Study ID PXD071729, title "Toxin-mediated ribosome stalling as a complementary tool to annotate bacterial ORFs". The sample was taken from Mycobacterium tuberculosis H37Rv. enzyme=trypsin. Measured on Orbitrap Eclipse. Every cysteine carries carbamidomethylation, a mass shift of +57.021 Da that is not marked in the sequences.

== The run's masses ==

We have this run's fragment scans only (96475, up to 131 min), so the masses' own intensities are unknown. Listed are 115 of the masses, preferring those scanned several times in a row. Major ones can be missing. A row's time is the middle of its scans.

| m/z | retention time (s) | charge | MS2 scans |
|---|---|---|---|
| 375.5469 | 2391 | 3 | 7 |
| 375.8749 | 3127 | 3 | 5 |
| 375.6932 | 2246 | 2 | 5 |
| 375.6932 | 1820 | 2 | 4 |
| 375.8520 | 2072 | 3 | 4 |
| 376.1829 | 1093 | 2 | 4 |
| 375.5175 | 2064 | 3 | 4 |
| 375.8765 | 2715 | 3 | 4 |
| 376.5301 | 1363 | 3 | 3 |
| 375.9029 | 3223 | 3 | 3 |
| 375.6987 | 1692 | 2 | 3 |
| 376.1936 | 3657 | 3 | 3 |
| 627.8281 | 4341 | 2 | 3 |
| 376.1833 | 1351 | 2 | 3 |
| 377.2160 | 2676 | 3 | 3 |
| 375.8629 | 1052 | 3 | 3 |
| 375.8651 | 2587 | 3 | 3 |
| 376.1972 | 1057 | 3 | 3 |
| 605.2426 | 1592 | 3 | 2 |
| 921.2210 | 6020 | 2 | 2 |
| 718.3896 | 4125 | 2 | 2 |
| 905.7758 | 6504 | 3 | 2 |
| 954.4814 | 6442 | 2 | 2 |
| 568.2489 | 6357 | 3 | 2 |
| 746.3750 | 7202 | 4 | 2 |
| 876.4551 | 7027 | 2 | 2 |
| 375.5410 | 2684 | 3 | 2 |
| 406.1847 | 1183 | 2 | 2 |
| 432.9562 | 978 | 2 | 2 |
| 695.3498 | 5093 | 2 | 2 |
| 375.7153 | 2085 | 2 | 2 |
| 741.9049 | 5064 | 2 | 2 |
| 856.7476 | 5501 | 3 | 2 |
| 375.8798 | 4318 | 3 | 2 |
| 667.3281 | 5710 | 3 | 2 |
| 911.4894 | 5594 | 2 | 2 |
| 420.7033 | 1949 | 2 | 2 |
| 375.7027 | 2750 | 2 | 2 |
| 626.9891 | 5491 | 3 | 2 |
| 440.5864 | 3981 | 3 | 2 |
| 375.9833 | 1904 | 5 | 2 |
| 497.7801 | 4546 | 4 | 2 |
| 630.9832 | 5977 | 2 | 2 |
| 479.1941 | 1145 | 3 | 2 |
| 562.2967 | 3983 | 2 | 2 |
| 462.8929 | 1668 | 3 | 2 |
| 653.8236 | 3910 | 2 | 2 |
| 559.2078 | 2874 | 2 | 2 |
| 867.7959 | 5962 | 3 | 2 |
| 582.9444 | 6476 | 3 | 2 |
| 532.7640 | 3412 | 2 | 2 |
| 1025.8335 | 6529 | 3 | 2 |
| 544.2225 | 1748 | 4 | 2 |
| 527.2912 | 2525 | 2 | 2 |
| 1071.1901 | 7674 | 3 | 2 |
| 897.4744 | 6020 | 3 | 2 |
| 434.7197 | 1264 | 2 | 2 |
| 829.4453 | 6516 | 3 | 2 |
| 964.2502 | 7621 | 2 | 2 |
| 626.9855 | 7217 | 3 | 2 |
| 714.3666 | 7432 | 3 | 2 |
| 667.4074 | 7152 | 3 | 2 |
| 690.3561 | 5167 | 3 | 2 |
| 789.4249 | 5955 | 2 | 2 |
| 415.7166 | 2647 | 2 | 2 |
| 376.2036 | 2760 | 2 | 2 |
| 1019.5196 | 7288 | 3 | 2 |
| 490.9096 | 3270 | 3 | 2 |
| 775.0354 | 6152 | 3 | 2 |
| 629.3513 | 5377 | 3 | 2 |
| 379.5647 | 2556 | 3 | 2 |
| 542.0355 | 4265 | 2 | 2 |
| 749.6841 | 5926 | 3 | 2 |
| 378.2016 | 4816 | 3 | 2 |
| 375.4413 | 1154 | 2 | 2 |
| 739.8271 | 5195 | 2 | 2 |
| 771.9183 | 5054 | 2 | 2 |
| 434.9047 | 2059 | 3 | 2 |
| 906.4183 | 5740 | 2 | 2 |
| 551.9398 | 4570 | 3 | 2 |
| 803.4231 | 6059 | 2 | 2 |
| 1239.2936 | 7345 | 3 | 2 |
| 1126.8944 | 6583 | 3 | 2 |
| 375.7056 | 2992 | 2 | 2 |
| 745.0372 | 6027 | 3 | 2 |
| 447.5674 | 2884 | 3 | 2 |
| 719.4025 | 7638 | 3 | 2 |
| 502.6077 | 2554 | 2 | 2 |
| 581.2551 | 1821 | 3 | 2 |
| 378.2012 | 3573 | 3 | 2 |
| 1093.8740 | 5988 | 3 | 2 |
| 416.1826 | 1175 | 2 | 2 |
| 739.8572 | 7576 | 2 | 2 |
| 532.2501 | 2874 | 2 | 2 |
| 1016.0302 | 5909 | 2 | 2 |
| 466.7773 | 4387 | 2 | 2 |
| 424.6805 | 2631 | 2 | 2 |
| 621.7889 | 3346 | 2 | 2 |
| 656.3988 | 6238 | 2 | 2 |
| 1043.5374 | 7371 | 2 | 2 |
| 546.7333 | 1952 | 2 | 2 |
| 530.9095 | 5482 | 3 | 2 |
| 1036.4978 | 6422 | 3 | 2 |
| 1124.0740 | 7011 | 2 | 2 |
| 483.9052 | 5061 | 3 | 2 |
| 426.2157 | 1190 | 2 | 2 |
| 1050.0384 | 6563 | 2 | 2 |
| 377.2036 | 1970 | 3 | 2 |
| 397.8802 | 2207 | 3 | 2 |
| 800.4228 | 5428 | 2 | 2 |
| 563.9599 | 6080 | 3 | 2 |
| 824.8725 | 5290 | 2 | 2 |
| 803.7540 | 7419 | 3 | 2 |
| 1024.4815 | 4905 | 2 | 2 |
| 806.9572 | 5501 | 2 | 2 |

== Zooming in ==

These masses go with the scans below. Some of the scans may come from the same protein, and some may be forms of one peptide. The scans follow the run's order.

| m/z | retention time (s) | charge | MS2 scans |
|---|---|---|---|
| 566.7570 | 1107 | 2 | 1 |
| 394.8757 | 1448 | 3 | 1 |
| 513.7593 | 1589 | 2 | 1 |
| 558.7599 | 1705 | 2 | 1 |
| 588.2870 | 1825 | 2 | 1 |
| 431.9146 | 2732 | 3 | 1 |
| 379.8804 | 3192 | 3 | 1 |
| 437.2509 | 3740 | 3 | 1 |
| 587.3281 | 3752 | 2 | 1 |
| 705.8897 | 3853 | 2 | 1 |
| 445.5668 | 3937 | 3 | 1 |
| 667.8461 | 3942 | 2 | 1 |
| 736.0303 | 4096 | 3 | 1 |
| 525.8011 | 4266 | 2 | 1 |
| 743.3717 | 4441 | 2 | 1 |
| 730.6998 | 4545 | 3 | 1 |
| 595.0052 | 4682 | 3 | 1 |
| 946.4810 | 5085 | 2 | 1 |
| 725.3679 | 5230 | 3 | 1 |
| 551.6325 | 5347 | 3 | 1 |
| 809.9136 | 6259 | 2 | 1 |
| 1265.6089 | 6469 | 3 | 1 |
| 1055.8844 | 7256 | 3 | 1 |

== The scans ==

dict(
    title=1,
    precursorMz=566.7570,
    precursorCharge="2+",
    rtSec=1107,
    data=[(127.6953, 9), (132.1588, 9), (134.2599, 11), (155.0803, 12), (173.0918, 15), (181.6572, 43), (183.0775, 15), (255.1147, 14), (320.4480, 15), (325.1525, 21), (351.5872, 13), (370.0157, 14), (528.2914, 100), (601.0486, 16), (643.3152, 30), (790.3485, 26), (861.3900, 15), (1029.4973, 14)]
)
Hits:
- EAAAM[Oxidation]DPQQR, probability 90%
Source protein: Phenolphthiocerol/phthiocerol polyketide synthase subunit C (ppsC, P96202) (or a close relative)
Matched peaks: 528.2914: y4 | 643.3152: y5 | 790.3485: y6 | 325.1525: b4-H2O | 861.3900: y7 | 173.0918: a2 | 183.0775: b2-H2O

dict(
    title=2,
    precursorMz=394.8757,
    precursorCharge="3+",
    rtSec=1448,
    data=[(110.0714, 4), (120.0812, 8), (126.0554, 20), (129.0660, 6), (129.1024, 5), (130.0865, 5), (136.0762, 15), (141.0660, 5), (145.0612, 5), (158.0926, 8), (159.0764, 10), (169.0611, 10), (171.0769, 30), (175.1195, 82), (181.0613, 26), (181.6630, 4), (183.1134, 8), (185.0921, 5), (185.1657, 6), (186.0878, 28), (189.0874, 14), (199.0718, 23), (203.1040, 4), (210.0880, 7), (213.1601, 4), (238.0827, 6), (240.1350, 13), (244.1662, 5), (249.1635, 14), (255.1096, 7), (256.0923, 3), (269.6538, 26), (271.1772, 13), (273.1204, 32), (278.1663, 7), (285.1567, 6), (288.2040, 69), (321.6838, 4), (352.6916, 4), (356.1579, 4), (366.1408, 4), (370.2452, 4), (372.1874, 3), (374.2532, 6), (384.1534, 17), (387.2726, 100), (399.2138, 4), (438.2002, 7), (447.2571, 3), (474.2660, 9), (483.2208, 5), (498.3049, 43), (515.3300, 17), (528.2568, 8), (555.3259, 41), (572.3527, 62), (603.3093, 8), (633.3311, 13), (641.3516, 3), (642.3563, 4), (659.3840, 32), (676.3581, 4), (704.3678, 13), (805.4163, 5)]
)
Hits:
- IYTTAGSDAKR, probability 99%
Source protein: Phenolphthiocerol/phthiocerol polyketide synthase subunit C (ppsC, P96202)
Matched peaks: 175.1195: y1 | 136.0762: immonium Y | 249.1635: a2 | 704.3678: y7 | 633.3311: y6 | 158.0926: y1-NH3 | 374.2532: y3 | 805.4163: y8 | 352.6916: y7^2

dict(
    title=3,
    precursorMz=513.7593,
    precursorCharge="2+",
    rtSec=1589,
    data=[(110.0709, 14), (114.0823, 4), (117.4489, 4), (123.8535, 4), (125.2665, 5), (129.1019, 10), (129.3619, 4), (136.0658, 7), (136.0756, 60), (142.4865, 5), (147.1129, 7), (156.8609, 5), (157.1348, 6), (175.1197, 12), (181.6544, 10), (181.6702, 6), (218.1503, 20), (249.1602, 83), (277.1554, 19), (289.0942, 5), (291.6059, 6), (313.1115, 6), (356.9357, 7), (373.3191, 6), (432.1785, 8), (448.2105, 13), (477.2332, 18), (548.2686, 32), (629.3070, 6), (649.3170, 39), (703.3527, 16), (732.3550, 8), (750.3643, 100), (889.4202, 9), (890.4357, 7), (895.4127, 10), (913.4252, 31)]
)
Relative to scan 2, the neutral mass is about 156.10 Da lighter. Shifted by that mass: scan 2's y3 to 218.1503 (y2 here), y6 to 477.2332 (y5 here), y7 to 548.2686 (y6 here), y8 to 649.3170 (y7 here).
Hits:
- IYTTAGSDAK, probability 99%
Source protein: Phenolphthiocerol/phthiocerol polyketide synthase subunit C (ppsC, P96202)
Matched peaks: 750.3643: y8 | 249.1602: a2 | 136.0756: immonium Y | 649.3170: y7 | 548.2686: y6 | 913.4252: y9 | 218.1503: y2 | 277.1554: b2 | 477.2332: y5 | 448.2105: y9-H2O^2 | 129.1019: y1-H2O | 895.4127: y9-H2O | 732.3550: y8-H2O | 147.1129: y1

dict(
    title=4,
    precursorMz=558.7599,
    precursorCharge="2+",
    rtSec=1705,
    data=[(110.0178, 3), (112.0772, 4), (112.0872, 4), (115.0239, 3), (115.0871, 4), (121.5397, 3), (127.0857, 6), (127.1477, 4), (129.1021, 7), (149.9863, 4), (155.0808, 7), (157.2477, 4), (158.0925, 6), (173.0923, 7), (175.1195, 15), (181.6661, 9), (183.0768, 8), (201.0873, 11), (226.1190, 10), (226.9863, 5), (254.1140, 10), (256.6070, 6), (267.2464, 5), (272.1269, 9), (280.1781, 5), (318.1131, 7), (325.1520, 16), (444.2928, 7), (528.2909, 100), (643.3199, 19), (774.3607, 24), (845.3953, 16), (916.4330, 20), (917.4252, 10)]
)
Compared with scan 1, this peptide measures about 15.99 Da lighter. The peaks in common include scan 1's y4 and y5. Moved by the same mass: scan 1's y6 to 774.3607, y7 to 845.3953.
Hits:
- EAAAMDPQQR, probability 99%
Source protein: Phenolphthiocerol/phthiocerol polyketide synthase subunit C (ppsC, P96202) (or a close relative)
Matched peaks: 528.2909: y4 | 774.3607: y6 | 916.4330: y8 | 643.3199: y5 | 325.1520: b4-H2O | 845.3953: y7 | 175.1195: y1 | 201.0873: b2 | 226.1190: int PQ | 254.1140: b3-H2O | 272.1269: b3 | 183.0768: b2-H2O | 318.1131: int AMD | 173.0923: a2 | 158.0925: y1-NH3 | 112.0872: immonium R-NH3

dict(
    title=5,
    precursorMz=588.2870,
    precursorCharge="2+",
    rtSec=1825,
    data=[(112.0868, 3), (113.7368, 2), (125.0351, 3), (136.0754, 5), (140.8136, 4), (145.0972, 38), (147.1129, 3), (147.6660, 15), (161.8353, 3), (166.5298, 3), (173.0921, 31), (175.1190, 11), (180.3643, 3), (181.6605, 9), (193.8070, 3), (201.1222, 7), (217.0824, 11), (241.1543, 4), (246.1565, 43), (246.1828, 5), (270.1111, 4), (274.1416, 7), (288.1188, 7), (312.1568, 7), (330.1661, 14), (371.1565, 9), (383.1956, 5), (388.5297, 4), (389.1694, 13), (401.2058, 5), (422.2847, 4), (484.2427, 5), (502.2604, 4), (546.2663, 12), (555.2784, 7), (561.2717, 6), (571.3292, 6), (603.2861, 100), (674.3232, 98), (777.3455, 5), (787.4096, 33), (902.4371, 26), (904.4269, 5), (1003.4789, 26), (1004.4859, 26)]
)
Hits:
- TATDLAGGQDAR, probability 99%
Source protein: Phenolphthiocerol/phthiocerol polyketide synthase subunit C (ppsC, P96202)
Matched peaks: 603.2861: y6 | 674.3232: y7 | 246.1565: y2 | 145.0972: a2 | 787.4096: y8 | 173.0921: b2 | 902.4371: y9 | 1004.4859: y10 isotope | 1003.4789: y10 | 330.1661: int TDL | 389.1694: b4 | 546.2663: y5 | 175.1190: y1 | 217.0824: int TD | 371.1565: b4-H2O | 288.1188: int ATD | 555.2784: b6-H2O | 312.1568: int TDL-H2O | 274.1416: b3 | 484.2427: b5-H2O | 401.2058: int ATDL | 502.2604: b5 | 270.1111: int ATD-H2O | 112.0868: immonium R-NH3

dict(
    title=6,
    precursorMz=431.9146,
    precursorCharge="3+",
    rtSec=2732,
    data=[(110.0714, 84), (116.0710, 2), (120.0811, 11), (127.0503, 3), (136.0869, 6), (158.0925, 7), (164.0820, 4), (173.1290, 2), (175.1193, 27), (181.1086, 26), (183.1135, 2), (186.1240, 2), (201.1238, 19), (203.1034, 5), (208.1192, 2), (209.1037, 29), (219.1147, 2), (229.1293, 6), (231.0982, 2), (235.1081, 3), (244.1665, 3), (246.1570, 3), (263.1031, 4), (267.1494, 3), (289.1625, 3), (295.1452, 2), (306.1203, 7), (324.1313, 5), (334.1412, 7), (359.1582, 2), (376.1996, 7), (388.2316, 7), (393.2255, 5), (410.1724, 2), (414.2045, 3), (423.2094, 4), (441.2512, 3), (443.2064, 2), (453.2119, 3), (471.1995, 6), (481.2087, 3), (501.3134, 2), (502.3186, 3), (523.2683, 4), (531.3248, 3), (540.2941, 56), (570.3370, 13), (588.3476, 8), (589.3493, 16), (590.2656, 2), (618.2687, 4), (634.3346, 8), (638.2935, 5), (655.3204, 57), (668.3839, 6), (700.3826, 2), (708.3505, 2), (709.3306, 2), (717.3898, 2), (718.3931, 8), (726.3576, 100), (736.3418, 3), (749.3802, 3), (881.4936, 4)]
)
Hits:
- LDALNVHEVKR, probability 90%
Source protein: Phenolphthiocerol/phthiocerol polyketide synthase subunit C (ppsC, P96202)
Matched peaks: 110.0714: immonium H | 175.1193: y1 | 201.1238: a2 | 158.0925: y1-NH3 | 668.3839: y5 | 881.4936: y7 | 531.3248: y4 | 441.2512: y7^2
Probable co-eluting peptide: HADFFAR (2+, m/z 432.21): 209.1037: b2 | 246.1570: y2 | 324.1313: b3 | 393.2255: y3 | 471.1995: b4 | 540.2941: y4 | 618.2687: b5 | 655.3204: y5 | 726.3576: y6

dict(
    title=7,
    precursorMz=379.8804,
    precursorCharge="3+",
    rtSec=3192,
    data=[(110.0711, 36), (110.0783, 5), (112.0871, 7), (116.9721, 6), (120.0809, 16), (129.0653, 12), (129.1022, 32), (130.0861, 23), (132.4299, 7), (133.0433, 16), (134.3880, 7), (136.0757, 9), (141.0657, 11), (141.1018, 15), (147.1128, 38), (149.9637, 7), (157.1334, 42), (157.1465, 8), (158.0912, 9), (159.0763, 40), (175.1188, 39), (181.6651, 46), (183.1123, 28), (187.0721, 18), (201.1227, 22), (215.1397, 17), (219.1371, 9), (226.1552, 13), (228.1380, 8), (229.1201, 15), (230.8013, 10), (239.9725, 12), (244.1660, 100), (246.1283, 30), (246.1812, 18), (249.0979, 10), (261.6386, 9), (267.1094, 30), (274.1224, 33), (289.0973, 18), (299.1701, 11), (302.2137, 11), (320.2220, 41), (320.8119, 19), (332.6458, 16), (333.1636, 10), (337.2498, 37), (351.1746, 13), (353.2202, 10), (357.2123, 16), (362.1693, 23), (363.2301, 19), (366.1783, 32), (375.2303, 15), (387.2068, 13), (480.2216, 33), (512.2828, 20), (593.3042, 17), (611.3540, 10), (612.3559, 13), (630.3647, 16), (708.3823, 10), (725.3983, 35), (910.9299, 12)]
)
Against scan 6, the neutral mass is about 156.10 Da lighter. Moved by the same mass: scan 6's y4 to 375.2303 (y3 here), y5 to 512.2828 (y4 here), y7 to 725.3983 (y6 here).
Hits:
- LDALNVHEVK, probability 99%
Source protein: Phenolphthiocerol/phthiocerol polyketide synthase subunit C (ppsC, P96202)
Matched peaks: 147.1128: y1 | 110.0711: immonium H | 725.3983: y6 | 129.1022: y1-H2O | 130.0861: y1-NH3 | 201.1227: a2 | 512.2828: y4 | 246.1812: y2 | 357.2123: y3-H2O | 229.1201: b2 | 375.2303: y3 | 611.3540: y5

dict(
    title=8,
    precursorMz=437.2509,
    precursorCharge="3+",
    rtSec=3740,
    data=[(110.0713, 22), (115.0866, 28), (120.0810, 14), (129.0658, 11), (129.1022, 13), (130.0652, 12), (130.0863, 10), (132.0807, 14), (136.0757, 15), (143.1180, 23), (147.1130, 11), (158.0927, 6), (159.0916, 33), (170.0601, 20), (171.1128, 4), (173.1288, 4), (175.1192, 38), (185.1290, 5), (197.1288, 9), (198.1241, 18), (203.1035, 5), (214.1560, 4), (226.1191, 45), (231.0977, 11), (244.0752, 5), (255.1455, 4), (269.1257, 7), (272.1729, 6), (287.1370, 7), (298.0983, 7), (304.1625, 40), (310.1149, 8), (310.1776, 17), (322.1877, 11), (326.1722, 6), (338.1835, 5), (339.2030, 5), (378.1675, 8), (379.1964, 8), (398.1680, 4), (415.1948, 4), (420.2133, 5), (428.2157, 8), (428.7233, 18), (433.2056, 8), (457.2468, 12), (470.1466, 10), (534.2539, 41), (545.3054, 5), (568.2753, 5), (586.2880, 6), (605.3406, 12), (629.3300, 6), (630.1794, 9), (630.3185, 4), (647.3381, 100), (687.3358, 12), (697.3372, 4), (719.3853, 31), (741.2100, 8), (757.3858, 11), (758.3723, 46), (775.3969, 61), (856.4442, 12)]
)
Hits:
- AVLAVHNGYIPR, probability 99%
Source protein: Phenolphthiocerol/phthiocerol polyketide synthase subunit C (ppsC, P96202)
Matched peaks: 175.1192: y1 | 719.3853: y6 | 143.1180: a2 | 110.0713: immonium H | 428.7233: y7^2 | 136.0757: immonium Y | 605.3406: y5 | 856.4442: y7 | 158.0927: y1-NH3 | 272.1729: y2 | 420.2133: y7-NH3^2 | 171.1128: b2 | 255.1455: y2-NH3

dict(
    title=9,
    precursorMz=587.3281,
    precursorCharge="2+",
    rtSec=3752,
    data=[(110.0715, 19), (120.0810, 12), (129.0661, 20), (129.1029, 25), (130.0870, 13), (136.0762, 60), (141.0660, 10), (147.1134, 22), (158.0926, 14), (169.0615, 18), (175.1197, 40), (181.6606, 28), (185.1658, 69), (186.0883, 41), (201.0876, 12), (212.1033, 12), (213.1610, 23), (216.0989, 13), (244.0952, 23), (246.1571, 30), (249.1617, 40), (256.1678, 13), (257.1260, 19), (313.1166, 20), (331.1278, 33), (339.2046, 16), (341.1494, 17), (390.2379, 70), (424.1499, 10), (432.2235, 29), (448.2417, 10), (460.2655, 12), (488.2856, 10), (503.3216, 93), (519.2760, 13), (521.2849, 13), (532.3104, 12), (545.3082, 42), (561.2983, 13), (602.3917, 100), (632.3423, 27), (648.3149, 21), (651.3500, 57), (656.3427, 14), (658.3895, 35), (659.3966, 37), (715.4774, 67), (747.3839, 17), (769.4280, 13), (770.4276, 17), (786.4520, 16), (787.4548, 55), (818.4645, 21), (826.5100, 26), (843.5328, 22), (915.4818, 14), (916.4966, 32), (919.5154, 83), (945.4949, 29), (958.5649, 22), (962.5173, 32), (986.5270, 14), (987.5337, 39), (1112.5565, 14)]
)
Hits:
- AGSDQLVIGSVK, probability 99%
Source protein: Phenolphthiocerol/phthiocerol polyketide synthase subunit C (ppsC, P96202)
Matched peaks: 602.3917: y6 | 503.3216: y5 | 390.2379: y4 | 715.4774: y7 | 331.1278: b4 | 826.5100: y8-NH3 | 129.1029: y1-H2O | 843.5328: y8 | 147.1134: y1 | 958.5649: y9 | 313.1166: b4-H2O | 129.0661: b2 | 130.0870: y1-NH3 | 216.0989: b3
Probable co-eluting peptide: ANAEQILGEAR (2+, m/z 586.31): 175.1197: y1 | 186.0883: b2 | 246.1571: y2 | 257.1260: b3 | 432.2235: y4 | 545.3082: y5 | 658.3895: y6 | 786.4520: y7 | 986.5270: y9

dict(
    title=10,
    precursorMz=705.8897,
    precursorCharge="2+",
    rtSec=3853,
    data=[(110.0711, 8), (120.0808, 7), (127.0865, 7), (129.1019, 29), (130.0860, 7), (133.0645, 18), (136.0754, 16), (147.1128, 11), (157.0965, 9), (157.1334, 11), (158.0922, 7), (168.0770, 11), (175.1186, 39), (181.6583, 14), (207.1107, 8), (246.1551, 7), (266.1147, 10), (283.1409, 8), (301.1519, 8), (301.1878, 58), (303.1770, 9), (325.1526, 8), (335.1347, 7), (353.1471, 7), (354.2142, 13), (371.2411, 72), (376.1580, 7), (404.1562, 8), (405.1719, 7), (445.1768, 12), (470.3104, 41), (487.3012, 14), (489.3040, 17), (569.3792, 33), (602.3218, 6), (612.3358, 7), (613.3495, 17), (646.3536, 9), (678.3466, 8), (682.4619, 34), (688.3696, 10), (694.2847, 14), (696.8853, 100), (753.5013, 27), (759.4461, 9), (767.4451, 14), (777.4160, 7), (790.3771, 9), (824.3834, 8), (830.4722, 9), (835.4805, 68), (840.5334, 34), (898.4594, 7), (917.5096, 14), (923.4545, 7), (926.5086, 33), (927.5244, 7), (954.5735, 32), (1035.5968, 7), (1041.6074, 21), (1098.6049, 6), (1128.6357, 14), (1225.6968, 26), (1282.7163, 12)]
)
Hits:
- QGPSSNSALVVPVR, probability 99%
Source protein: Phenolphthiocerol/phthiocerol polyketide synthase subunit C (ppsC, P96202)
Matched peaks: 696.8853: prec-H2O^2 | 371.2411: y3 | 470.3104: y4 | 175.1186: y1 | 682.4619: y6 | 840.5334: y8 | 569.3792: y5 | 954.5735: y9 | 753.5013: y7 | 1225.6968: y12 | 1041.6074: y10 | 613.3495: y12^2 | 1128.6357: y11 | 354.2142: y3-NH3 | 1282.7163: y13 | 168.0770: b2-H2O | 266.1147: b3-NH3 | 283.1409: b3 | 923.4545: b10-H2O | 158.0922: a2 | 353.1471: b4-NH3

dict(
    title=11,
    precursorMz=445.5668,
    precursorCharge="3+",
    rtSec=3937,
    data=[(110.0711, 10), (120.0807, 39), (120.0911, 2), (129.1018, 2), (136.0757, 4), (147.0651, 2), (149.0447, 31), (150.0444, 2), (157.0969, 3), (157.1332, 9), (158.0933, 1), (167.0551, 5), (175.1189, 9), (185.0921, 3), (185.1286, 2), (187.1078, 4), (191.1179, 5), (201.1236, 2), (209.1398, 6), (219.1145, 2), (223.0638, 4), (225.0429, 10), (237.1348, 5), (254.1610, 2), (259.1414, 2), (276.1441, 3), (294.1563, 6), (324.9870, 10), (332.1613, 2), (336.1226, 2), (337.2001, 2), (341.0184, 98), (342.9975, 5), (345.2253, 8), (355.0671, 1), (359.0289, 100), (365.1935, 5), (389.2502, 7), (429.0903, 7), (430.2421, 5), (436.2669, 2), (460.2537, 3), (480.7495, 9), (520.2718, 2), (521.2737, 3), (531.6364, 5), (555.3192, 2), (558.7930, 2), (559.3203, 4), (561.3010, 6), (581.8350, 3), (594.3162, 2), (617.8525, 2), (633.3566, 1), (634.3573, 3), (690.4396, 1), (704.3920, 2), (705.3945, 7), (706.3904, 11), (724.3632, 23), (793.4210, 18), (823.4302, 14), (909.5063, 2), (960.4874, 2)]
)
Hits:
- FAGVHVYGDITR, probability 99%
Source protein: Phenolphthiocerol/phthiocerol polyketide synthase subunit C (ppsC, P96202)
Matched peaks: 120.0807: immonium F | 724.3632: y6 | 823.4302: y7 | 110.0711: immonium H | 175.1189: y1 | 480.7495: y8^2 | 389.2502: y3 | 561.3010: y5 | 294.1563: int GVH | 191.1179: a2 | 365.1935: int AGVH | 136.0757: immonium Y | 521.2737: y9-H2O^2 | 594.3162: y11^2 | 960.4874: y8 | 259.1414: y2-NH3 | 219.1145: b2 | 558.7930: y10^2 | 158.0933: y1-NH3

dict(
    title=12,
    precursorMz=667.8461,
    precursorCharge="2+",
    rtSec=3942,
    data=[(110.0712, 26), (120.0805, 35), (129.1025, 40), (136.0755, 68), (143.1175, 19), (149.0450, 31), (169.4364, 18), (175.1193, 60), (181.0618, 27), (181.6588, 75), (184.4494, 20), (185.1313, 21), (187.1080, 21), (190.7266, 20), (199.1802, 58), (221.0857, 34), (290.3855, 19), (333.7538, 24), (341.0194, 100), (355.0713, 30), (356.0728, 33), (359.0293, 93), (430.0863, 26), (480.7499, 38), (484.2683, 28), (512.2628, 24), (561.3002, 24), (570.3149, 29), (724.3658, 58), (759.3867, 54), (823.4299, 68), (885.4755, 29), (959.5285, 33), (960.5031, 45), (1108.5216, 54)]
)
Same neutral mass as scan 11, at another charge and at about the same time. Shared peaks include scan 11's y1, y5, y6, y7 and y8^2.
Hits:
- FAGVHVYGDITR, probability 90%
Source protein: Phenolphthiocerol/phthiocerol polyketide synthase subunit C (ppsC, P96202)
Matched peaks: 823.4299: y7 | 136.0755: immonium Y | 175.1193: y1 | 724.3658: y6 | 480.7499: y8^2 | 120.0805: immonium F | 484.2683: a5 | 110.0712: immonium H | 512.2628: b5 | 561.3002: y5

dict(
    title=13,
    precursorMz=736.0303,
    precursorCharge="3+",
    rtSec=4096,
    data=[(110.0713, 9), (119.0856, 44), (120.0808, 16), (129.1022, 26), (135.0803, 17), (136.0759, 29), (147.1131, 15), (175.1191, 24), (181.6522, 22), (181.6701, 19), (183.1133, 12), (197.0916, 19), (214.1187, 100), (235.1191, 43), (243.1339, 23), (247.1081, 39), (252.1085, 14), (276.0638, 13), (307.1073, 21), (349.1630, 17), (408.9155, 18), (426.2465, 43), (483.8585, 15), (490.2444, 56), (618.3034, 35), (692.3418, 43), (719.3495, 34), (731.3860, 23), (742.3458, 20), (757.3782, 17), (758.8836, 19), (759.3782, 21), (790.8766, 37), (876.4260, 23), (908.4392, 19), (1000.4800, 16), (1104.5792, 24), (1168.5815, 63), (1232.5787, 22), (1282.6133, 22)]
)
Hits:
- VNIEVAPHNPAM[Oxidation]DALQPAM[Oxidation]R, probability 90%
Source protein: Phenolphthiocerol/phthiocerol polyketide synthase subunit C (ppsC, P96202) (or a close relative)
Matched peaks: 214.1187: b2 | 1168.5815: y11-CH4SO | 490.2444: y4 | 426.2465: y4-CH4SO | 790.8766: y14^2 | 618.3034: y5 | 175.1191: y1 | 731.3860: y6 | 1232.5787: y11 | 742.3458: y13^2 | 197.0916: b2-NH3 | 349.1630: int PHN | 110.0713: immonium H

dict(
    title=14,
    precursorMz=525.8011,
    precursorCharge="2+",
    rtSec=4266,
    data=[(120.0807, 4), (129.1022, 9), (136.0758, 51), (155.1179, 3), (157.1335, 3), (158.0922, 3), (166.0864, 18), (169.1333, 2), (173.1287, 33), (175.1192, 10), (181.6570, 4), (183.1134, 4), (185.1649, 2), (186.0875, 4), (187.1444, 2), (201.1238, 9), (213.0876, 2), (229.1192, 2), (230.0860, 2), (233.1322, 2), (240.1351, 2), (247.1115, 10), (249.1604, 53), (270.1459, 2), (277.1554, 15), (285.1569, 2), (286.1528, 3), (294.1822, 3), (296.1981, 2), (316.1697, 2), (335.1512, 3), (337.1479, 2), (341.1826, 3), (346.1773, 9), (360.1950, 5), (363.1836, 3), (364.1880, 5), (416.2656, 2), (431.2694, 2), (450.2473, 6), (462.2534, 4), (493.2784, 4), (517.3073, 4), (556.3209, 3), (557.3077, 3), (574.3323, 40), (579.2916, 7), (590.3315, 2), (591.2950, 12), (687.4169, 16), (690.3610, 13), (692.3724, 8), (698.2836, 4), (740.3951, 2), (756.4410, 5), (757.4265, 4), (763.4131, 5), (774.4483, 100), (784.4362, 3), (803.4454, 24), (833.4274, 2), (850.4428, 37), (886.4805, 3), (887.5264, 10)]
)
Hits:
- YLSIGTLQR, probability 99%
Source protein: Phenolphthiocerol/phthiocerol polyketide synthase subunit C (ppsC, P96202) (or a close relative)
Matched peaks: 774.4483: y7 | 249.1604: a2 | 136.0758: immonium Y | 574.3323: y5 | 173.1287: int LS-CO | 687.4169: y6 | 277.1554: b2 | 175.1192: y1 | 887.5264: y8 | 346.1773: b3-H2O | 201.1238: int LS | 364.1880: b3 | 756.4410: y7-H2O | 517.3073: y4 | 183.1134: int LS-H2O | 757.4265: y7-NH3 | 286.1528: y2-NH3 | 557.3077: y5-NH3 | 158.0922: y1-NH3 | 556.3209: y5-H2O | 416.2656: y3
Probable co-eluting peptide: VM[Oxidation]LVEVMGR (2+, m/z 525.28): 247.1115: b2 | 360.1950: b3 | 363.1836: y3 | 462.2534: y4 | 591.2950: y5 | 690.3610: y6 | 803.4454: y7

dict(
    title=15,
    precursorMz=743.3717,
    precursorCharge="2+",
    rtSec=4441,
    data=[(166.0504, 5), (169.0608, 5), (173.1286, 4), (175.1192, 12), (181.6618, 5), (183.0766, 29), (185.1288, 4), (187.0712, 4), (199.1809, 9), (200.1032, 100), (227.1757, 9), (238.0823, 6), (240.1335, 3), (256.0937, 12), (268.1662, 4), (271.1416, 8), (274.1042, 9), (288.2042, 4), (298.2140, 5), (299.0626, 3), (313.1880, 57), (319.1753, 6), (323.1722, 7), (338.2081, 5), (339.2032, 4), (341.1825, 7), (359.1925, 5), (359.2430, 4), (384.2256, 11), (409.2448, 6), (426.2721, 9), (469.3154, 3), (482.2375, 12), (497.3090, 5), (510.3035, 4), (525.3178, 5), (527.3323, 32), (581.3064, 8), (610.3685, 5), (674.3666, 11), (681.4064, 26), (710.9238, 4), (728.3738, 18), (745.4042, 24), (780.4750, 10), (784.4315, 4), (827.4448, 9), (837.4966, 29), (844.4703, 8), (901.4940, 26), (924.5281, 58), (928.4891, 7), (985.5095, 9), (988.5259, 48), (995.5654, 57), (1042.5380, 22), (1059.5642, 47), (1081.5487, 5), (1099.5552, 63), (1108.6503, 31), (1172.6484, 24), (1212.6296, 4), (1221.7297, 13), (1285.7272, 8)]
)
Hits:
- EGSIGGGTVFVYSGR, probability 99%
Source protein: Phenolphthiocerol/phthiocerol polyketide synthase subunit C (ppsC, P96202)
Matched peaks: 1099.5552: y11 | 1042.5380: y10 | 728.3738: y6 | 256.0937: b3-H2O | 175.1192: y1 | 482.2375: y4 | 274.1042: b3 | 827.4448: y7 | 985.5095: y9 | 581.3064: y5 | 928.4891: y8 | 319.1753: y3 | 1081.5487: y11-H2O | 169.0608: b2-H2O | 1212.6296: y12 | 187.0712: b2
Probable co-eluting peptide: AQILASGVAM[Oxidation]PAALR (2+, m/z 742.92): 200.1032: b2 | 288.2042: y2 | 313.1880: b3 | 359.2430: y3 | 426.2721: b4 | 497.3090: b5 | 527.3323: y5 | 674.3666: y6 | 745.4042: y7 | 844.4703: y8 | 901.4940: y9 | 988.5259: y10 | 1059.5642: y11 | 1172.6484: y12 | 1285.7272: y13

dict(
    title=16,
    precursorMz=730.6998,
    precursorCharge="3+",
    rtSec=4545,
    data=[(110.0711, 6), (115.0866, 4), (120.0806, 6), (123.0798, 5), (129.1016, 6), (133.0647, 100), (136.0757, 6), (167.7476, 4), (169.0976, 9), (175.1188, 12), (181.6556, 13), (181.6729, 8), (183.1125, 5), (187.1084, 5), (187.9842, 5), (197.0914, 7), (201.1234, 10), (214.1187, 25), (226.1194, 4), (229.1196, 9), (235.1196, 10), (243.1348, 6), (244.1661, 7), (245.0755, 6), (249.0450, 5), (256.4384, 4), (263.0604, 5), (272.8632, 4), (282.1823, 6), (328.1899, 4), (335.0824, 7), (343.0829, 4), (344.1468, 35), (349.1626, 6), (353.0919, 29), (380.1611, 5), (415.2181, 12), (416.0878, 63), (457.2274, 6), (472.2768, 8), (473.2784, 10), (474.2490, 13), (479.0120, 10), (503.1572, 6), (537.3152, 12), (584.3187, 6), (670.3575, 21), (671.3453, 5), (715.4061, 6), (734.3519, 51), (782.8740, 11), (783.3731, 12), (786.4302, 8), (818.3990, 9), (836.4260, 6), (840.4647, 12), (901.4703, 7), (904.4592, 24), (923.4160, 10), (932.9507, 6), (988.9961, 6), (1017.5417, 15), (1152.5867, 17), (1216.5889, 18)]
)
Relative to scan 13, this peptide measures about 15.99 Da lighter. The peaks in common include scan 13's b2 and y1. Moved by the same mass, divided by the ion's charge: that scan's y4 to 474.2490, y6 to 715.4061, y11 to 1216.5889, y13^2 to 734.3519, y14^2 to 782.8740.
Hits:
- VNIEVAPHNPAM[Oxidation]DALQPAMR, probability 99%
Source protein: Phenolphthiocerol/phthiocerol polyketide synthase subunit C (ppsC, P96202) (or a close relative)
Matched peaks: 734.3519: y13^2 | 214.1187: b2 | 1216.5889: y11 | 1152.5867: y11-CH4SO | 474.2490: y4 | 175.1188: y1 | 783.3731: y14^2 isotope | 537.3152: b5-H2O | 782.8740: y14^2 | 229.1196: y4-NH3^2 | 818.3990: y15^2 | 786.4302: y7 | 901.4703: y8 | 197.0914: b2-NH3 | 349.1626: int PHN | 988.9961: y18^2 | 457.2274: y4-NH3 | 715.4061: y6 | 110.0711: immonium H

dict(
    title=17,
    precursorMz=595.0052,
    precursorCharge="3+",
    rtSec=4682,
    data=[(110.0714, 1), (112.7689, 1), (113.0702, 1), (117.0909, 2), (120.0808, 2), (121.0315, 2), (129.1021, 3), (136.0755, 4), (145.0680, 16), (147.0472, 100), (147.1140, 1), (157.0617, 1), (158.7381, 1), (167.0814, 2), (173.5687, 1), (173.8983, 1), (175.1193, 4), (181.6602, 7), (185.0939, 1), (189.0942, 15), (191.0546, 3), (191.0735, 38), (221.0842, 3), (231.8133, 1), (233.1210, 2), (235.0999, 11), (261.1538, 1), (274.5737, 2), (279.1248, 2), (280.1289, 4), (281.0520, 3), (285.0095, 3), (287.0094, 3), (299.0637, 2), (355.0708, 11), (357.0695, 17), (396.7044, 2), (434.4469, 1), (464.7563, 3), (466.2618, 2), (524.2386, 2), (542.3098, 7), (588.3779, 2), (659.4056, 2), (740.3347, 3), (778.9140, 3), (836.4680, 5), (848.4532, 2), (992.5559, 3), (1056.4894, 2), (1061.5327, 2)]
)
Hits:
- VLIHSATGGVGMAAVSIAK selected as M+1, probability 80%
- anything else, probability 20%
Source protein: Phenolphthiocerol/phthiocerol polyketide synthase subunit C (ppsC, P96202), if the peptide is right
Matched peaks: 836.4680: b9 | 992.5559: b11 | 129.1021: y1-H2O | 588.3779: y6 | 659.4056: y7 | 110.0714: immonium H | 147.1140: y1

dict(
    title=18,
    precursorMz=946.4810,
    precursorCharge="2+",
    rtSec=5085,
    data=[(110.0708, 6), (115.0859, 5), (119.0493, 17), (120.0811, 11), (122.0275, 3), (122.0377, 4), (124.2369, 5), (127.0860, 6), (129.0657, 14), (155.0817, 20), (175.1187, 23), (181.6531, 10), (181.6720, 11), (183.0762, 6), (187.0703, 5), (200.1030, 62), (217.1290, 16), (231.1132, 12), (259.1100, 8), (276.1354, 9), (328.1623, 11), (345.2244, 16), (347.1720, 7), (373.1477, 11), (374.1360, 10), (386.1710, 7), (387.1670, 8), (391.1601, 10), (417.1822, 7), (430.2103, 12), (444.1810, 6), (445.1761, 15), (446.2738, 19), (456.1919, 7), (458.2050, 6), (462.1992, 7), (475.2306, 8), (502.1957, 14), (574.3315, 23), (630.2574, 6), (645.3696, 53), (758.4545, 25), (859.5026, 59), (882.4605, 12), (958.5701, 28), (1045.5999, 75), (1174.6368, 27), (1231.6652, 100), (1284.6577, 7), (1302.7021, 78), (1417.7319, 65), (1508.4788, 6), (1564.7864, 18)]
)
Hits:
- GAAQFDAGESVTLAQTGLR, probability 99%
Source protein: Phenolphthiocerol/phthiocerol polyketide synthase subunit C (ppsC, P96202)
Matched peaks: 1231.6652: y12 | 1302.7021: y13 | 1045.5999: y10 | 1417.7319: y14 | 200.1030: b3 | 859.5026: y8 | 645.3696: y6 | 958.5701: y9 | 1174.6368: y11 | 758.4545: y7 | 175.1187: y1 | 574.3315: y5 | 446.2738: y4 | 1564.7864: y15 | 345.2244: y3 | 129.0657: b2 | 120.0811: immonium F | 328.1623: b4 | 391.1601: int QFD | 276.1354: int QF | 475.2306: b5 | 347.1720: int AQF | 462.1992: int AQFD | 458.2050: b5-NH3 | 187.0703: int DA

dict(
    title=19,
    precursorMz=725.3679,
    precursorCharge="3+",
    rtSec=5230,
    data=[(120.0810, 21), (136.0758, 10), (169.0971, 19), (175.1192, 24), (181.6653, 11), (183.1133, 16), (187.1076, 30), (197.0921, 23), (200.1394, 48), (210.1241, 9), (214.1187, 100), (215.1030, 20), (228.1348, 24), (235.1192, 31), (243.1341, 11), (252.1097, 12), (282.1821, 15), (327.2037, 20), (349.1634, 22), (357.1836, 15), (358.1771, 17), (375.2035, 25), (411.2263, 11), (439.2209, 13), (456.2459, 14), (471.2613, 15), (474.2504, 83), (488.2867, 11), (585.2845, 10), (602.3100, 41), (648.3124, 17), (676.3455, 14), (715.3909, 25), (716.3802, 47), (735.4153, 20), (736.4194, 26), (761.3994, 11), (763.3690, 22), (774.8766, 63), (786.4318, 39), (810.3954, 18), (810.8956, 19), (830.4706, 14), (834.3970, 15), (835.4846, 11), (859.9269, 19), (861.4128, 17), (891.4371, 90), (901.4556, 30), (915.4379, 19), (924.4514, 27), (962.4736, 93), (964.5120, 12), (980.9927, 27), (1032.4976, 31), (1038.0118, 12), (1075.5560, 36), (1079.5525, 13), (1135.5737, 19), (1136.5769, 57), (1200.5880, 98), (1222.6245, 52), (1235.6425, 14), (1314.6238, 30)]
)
Against scan 16, the neutral mass is about 16.00 Da lighter. Recurring here: that scan's b2, y1, y4, y6, y7 and y8. Moved by the same mass, divided by the ion's charge: scan 16's y11 to 1200.5880, y14^2 to 774.8766, y15^2 to 810.3954, y18^2 to 980.9927.
Hits:
- VNIEVAPHNPAMDALQPAMR, probability 99%
Source protein: Phenolphthiocerol/phthiocerol polyketide synthase subunit C (ppsC, P96202) (or a close relative)
Matched peaks: 214.1187: b2 | 1200.5880: y11 | 474.2504: y4 | 774.8766: y14^2 | 200.1394: int NI-CO | 602.3100: y5 | 786.4318: y7 | 1032.4976: y9 | 235.1192: int PH | 901.4556: y8 | 1314.6238: y12 | 924.4514: y17^2 | 980.9927: y18^2 | 715.3909: y6 | 175.1192: y1 | 228.1348: int NI | 197.0921: b2-NH3 | 349.1634: int PHN | 327.2037: b3 | 810.8956: y15^2 isotope | 915.4379: y17-H2O^2 | 169.0971: int AP | 859.9269: y16^2 | 810.3954: y15^2 | 456.2459: b4 | 439.2209: b4-NH3 | 1038.0118: y19^2 | 252.1097: int HN | 243.1341: int IE | 585.2845: y5-NH3

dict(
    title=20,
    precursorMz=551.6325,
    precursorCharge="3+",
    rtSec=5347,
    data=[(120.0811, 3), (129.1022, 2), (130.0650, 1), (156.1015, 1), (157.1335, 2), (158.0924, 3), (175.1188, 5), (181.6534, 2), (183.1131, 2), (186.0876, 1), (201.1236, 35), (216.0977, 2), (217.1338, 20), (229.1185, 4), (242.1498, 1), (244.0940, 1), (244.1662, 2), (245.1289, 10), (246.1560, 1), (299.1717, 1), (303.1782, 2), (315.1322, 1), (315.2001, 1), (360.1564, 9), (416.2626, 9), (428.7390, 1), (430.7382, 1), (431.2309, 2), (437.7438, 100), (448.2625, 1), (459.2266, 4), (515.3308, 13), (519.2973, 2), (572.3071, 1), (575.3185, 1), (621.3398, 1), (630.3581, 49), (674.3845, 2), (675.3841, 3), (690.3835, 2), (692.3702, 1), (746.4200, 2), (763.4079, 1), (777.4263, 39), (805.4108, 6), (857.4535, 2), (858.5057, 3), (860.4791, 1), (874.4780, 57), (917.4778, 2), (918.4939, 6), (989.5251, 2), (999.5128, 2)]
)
Hits:
- TNLGHLEAAAGVAGLMK, probability 85%
- anything else, probability 15%
Source protein: Phenolphthiocerol/phthiocerol polyketide synthase subunit C (ppsC, P96202)
Matched peaks: 675.3841: y7 | 431.2309: y4-NH3 | 519.2973: y5 | 129.1022: y1-H2O | 999.5128: y11-H2O | 216.0977: b2 | 746.4200: y8 | 448.2625: y4
Probable co-eluting peptide: DIPFDVIQR (2+, m/z 551.80): 175.1188: y1 | 229.1185: b2 | 303.1782: y2 | 416.2626: y3 | 515.3308: y4 | 630.3581: y5 | 777.4263: y6 | 874.4780: y7

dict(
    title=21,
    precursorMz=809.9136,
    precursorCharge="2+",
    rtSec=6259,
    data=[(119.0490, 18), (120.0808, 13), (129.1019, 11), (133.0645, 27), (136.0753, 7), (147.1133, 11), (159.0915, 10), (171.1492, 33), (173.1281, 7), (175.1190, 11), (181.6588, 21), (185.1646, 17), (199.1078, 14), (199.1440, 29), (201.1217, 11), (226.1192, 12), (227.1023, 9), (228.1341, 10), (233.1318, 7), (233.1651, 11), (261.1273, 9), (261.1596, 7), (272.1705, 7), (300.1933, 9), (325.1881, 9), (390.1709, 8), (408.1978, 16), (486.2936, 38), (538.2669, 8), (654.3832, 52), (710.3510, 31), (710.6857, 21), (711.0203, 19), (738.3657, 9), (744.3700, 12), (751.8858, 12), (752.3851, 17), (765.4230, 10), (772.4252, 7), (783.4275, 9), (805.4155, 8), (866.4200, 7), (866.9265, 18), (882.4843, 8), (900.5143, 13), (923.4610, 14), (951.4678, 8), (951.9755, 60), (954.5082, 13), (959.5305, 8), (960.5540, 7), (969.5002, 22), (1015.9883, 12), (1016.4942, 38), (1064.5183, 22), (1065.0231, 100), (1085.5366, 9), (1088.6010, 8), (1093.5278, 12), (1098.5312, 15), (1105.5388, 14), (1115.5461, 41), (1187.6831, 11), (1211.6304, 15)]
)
Hits:
- LFM[Oxidation]LEWEPAPLEK, probability 99%
Source protein: Phenolphthiocerol/phthiocerol polyketide synthase subunit C (ppsC, P96202)
Matched peaks: 654.3832: y6 | 486.2936: y4 | 969.5002: y8 | 408.1978: b3 | 1211.6304: y10 | 120.0808: immonium F | 744.3700: y12-H2O^2 | 147.1133: y1 | 129.1019: y1-H2O | 233.1651: a2 | 765.4230: y7-H2O | 159.0915: immonium W | 783.4275: y7 | 390.1709: int M[Oxidation]LE | 261.1596: b2

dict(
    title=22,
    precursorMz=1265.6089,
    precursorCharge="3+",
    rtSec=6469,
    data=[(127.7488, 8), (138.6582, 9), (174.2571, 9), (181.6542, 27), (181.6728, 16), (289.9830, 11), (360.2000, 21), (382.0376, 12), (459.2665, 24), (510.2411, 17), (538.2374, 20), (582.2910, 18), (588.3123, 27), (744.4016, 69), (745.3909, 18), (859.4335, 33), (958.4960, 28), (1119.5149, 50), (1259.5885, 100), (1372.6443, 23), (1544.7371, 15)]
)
Hits:
- AM[Oxidation]GVYPGLDGAAPVIGGECVGYVTAIGDEVDGVEVGQR selected as M+1, probability 90%
Source protein: Phenolphthiocerol/phthiocerol polyketide synthase subunit C (ppsC, P96202)
Matched peaks: 1259.5885: y12 | 744.4016: y7 | 1119.5149: b12 | 859.4335: y8 | 958.4960: y9 | 588.3123: y5 | 459.2665: y4 | 360.2000: y3 | 538.2374: b5 | 510.2411: a5

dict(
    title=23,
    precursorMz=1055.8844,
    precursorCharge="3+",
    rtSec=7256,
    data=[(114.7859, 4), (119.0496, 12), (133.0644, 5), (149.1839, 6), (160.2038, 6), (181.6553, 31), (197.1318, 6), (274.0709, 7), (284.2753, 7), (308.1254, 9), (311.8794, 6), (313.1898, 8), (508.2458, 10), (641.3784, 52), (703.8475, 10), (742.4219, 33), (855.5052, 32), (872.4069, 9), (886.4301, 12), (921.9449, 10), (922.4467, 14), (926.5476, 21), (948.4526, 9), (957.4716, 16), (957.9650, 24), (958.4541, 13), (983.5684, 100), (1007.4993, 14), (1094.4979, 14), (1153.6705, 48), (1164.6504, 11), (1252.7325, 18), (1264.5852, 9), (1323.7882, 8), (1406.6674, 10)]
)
Hits:
- SYGVTPDAVIGHSMGEVAAAVVAGALTPAQGLR, probability 90%
Source protein: Phenolphthiocerol/phthiocerol polyketide synthase subunit C (ppsC, P96202)
Matched peaks: 983.5684: y10 | 641.3784: y6 | 1153.6705: y12 | 742.4219: y7 | 855.5052: y8 | 957.9650: b20^2 isotope | 926.5476: y9 | 1252.7325: y13 | 957.4716: b20^2 | 922.4467: b19^2 isotope | 886.4301: b18^2 | 508.2458: b5 | 921.9449: b19^2 | 948.4526: b20-H2O^2 | 308.1254: b3 | 872.4069: b9-H2O | 1323.7882: y14 | 313.1898: int VAAA

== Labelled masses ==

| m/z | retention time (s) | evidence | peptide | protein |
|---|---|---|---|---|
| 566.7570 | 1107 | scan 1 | EAAAM[Oxidation]DPQQR | ppsC (or a close relative) |
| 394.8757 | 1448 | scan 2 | IYTTAGSDAKR | ppsC |
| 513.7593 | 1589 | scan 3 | IYTTAGSDAK | ppsC |
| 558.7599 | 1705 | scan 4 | EAAAMDPQQR | ppsC (or a close relative) |
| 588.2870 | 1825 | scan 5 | TATDLAGGQDAR | ppsC |
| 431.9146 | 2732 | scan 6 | LDALNVHEVKR | ppsC |
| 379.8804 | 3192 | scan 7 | LDALNVHEVK | ppsC |
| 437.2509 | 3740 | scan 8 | AVLAVHNGYIPR | ppsC |
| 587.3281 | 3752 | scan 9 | AGSDQLVIGSVK | ppsC |
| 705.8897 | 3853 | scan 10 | QGPSSNSALVVPVR | ppsC |
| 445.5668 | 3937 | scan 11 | FAGVHVYGDITR | ppsC |
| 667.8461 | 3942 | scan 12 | FAGVHVYGDITR | ppsC |
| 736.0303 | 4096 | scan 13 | VNIEVAPHNPAM[Oxidation]DALQPAM[Oxidation]R | ppsC (or a close relative) |
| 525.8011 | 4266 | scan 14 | YLSIGTLQR | ppsC (or a close relative) |
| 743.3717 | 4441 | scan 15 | EGSIGGGTVFVYSGR | ppsC |
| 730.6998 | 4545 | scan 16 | VNIEVAPHNPAM[Oxidation]DALQPAMR | ppsC (or a close relative) |
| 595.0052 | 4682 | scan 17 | VLIHSATGGVGMAAVSIAK selected as M+1 (uncertain) | ppsC, if the peptide is right |
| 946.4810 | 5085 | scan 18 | GAAQFDAGESVTLAQTGLR | ppsC |
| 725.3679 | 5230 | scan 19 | VNIEVAPHNPAMDALQPAMR | ppsC (or a close relative) |
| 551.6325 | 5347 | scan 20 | TNLGHLEAAAGVAGLMK | ppsC |
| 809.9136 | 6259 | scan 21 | LFM[Oxidation]LEWEPAPLEK | ppsC |
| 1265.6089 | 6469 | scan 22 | AM[Oxidation]GVYPGLDGAAPVIGGECVGYVTAIGDEVDGVEVGQR selected as M+1 | ppsC |
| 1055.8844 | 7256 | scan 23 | SYGVTPDAVIGHSMGEVAAAVVAGALTPAQGLR | ppsC |

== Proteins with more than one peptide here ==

- Scans 1, 2, 3, 4, 5, 6, 7, 8, 9, 10, 11, 12, 13, 14, 15, 16, 18, 19, 20, 21, 22 and 23: 18 peptides of Phenolphthiocerol/phthiocerol polyketide synthase subunit C (ppsC, P96202). These scans cover residues 118-127, 368-408, 564-578, 648-680, 755-774, 862-870, 1140-1177, 1230-1242, 1353-1371, 1469-1479, 1504-1541 and 1623-1633 of its 2188 residues. 3 of the peptides could also come from a close relative. Scan 17 may belong here too.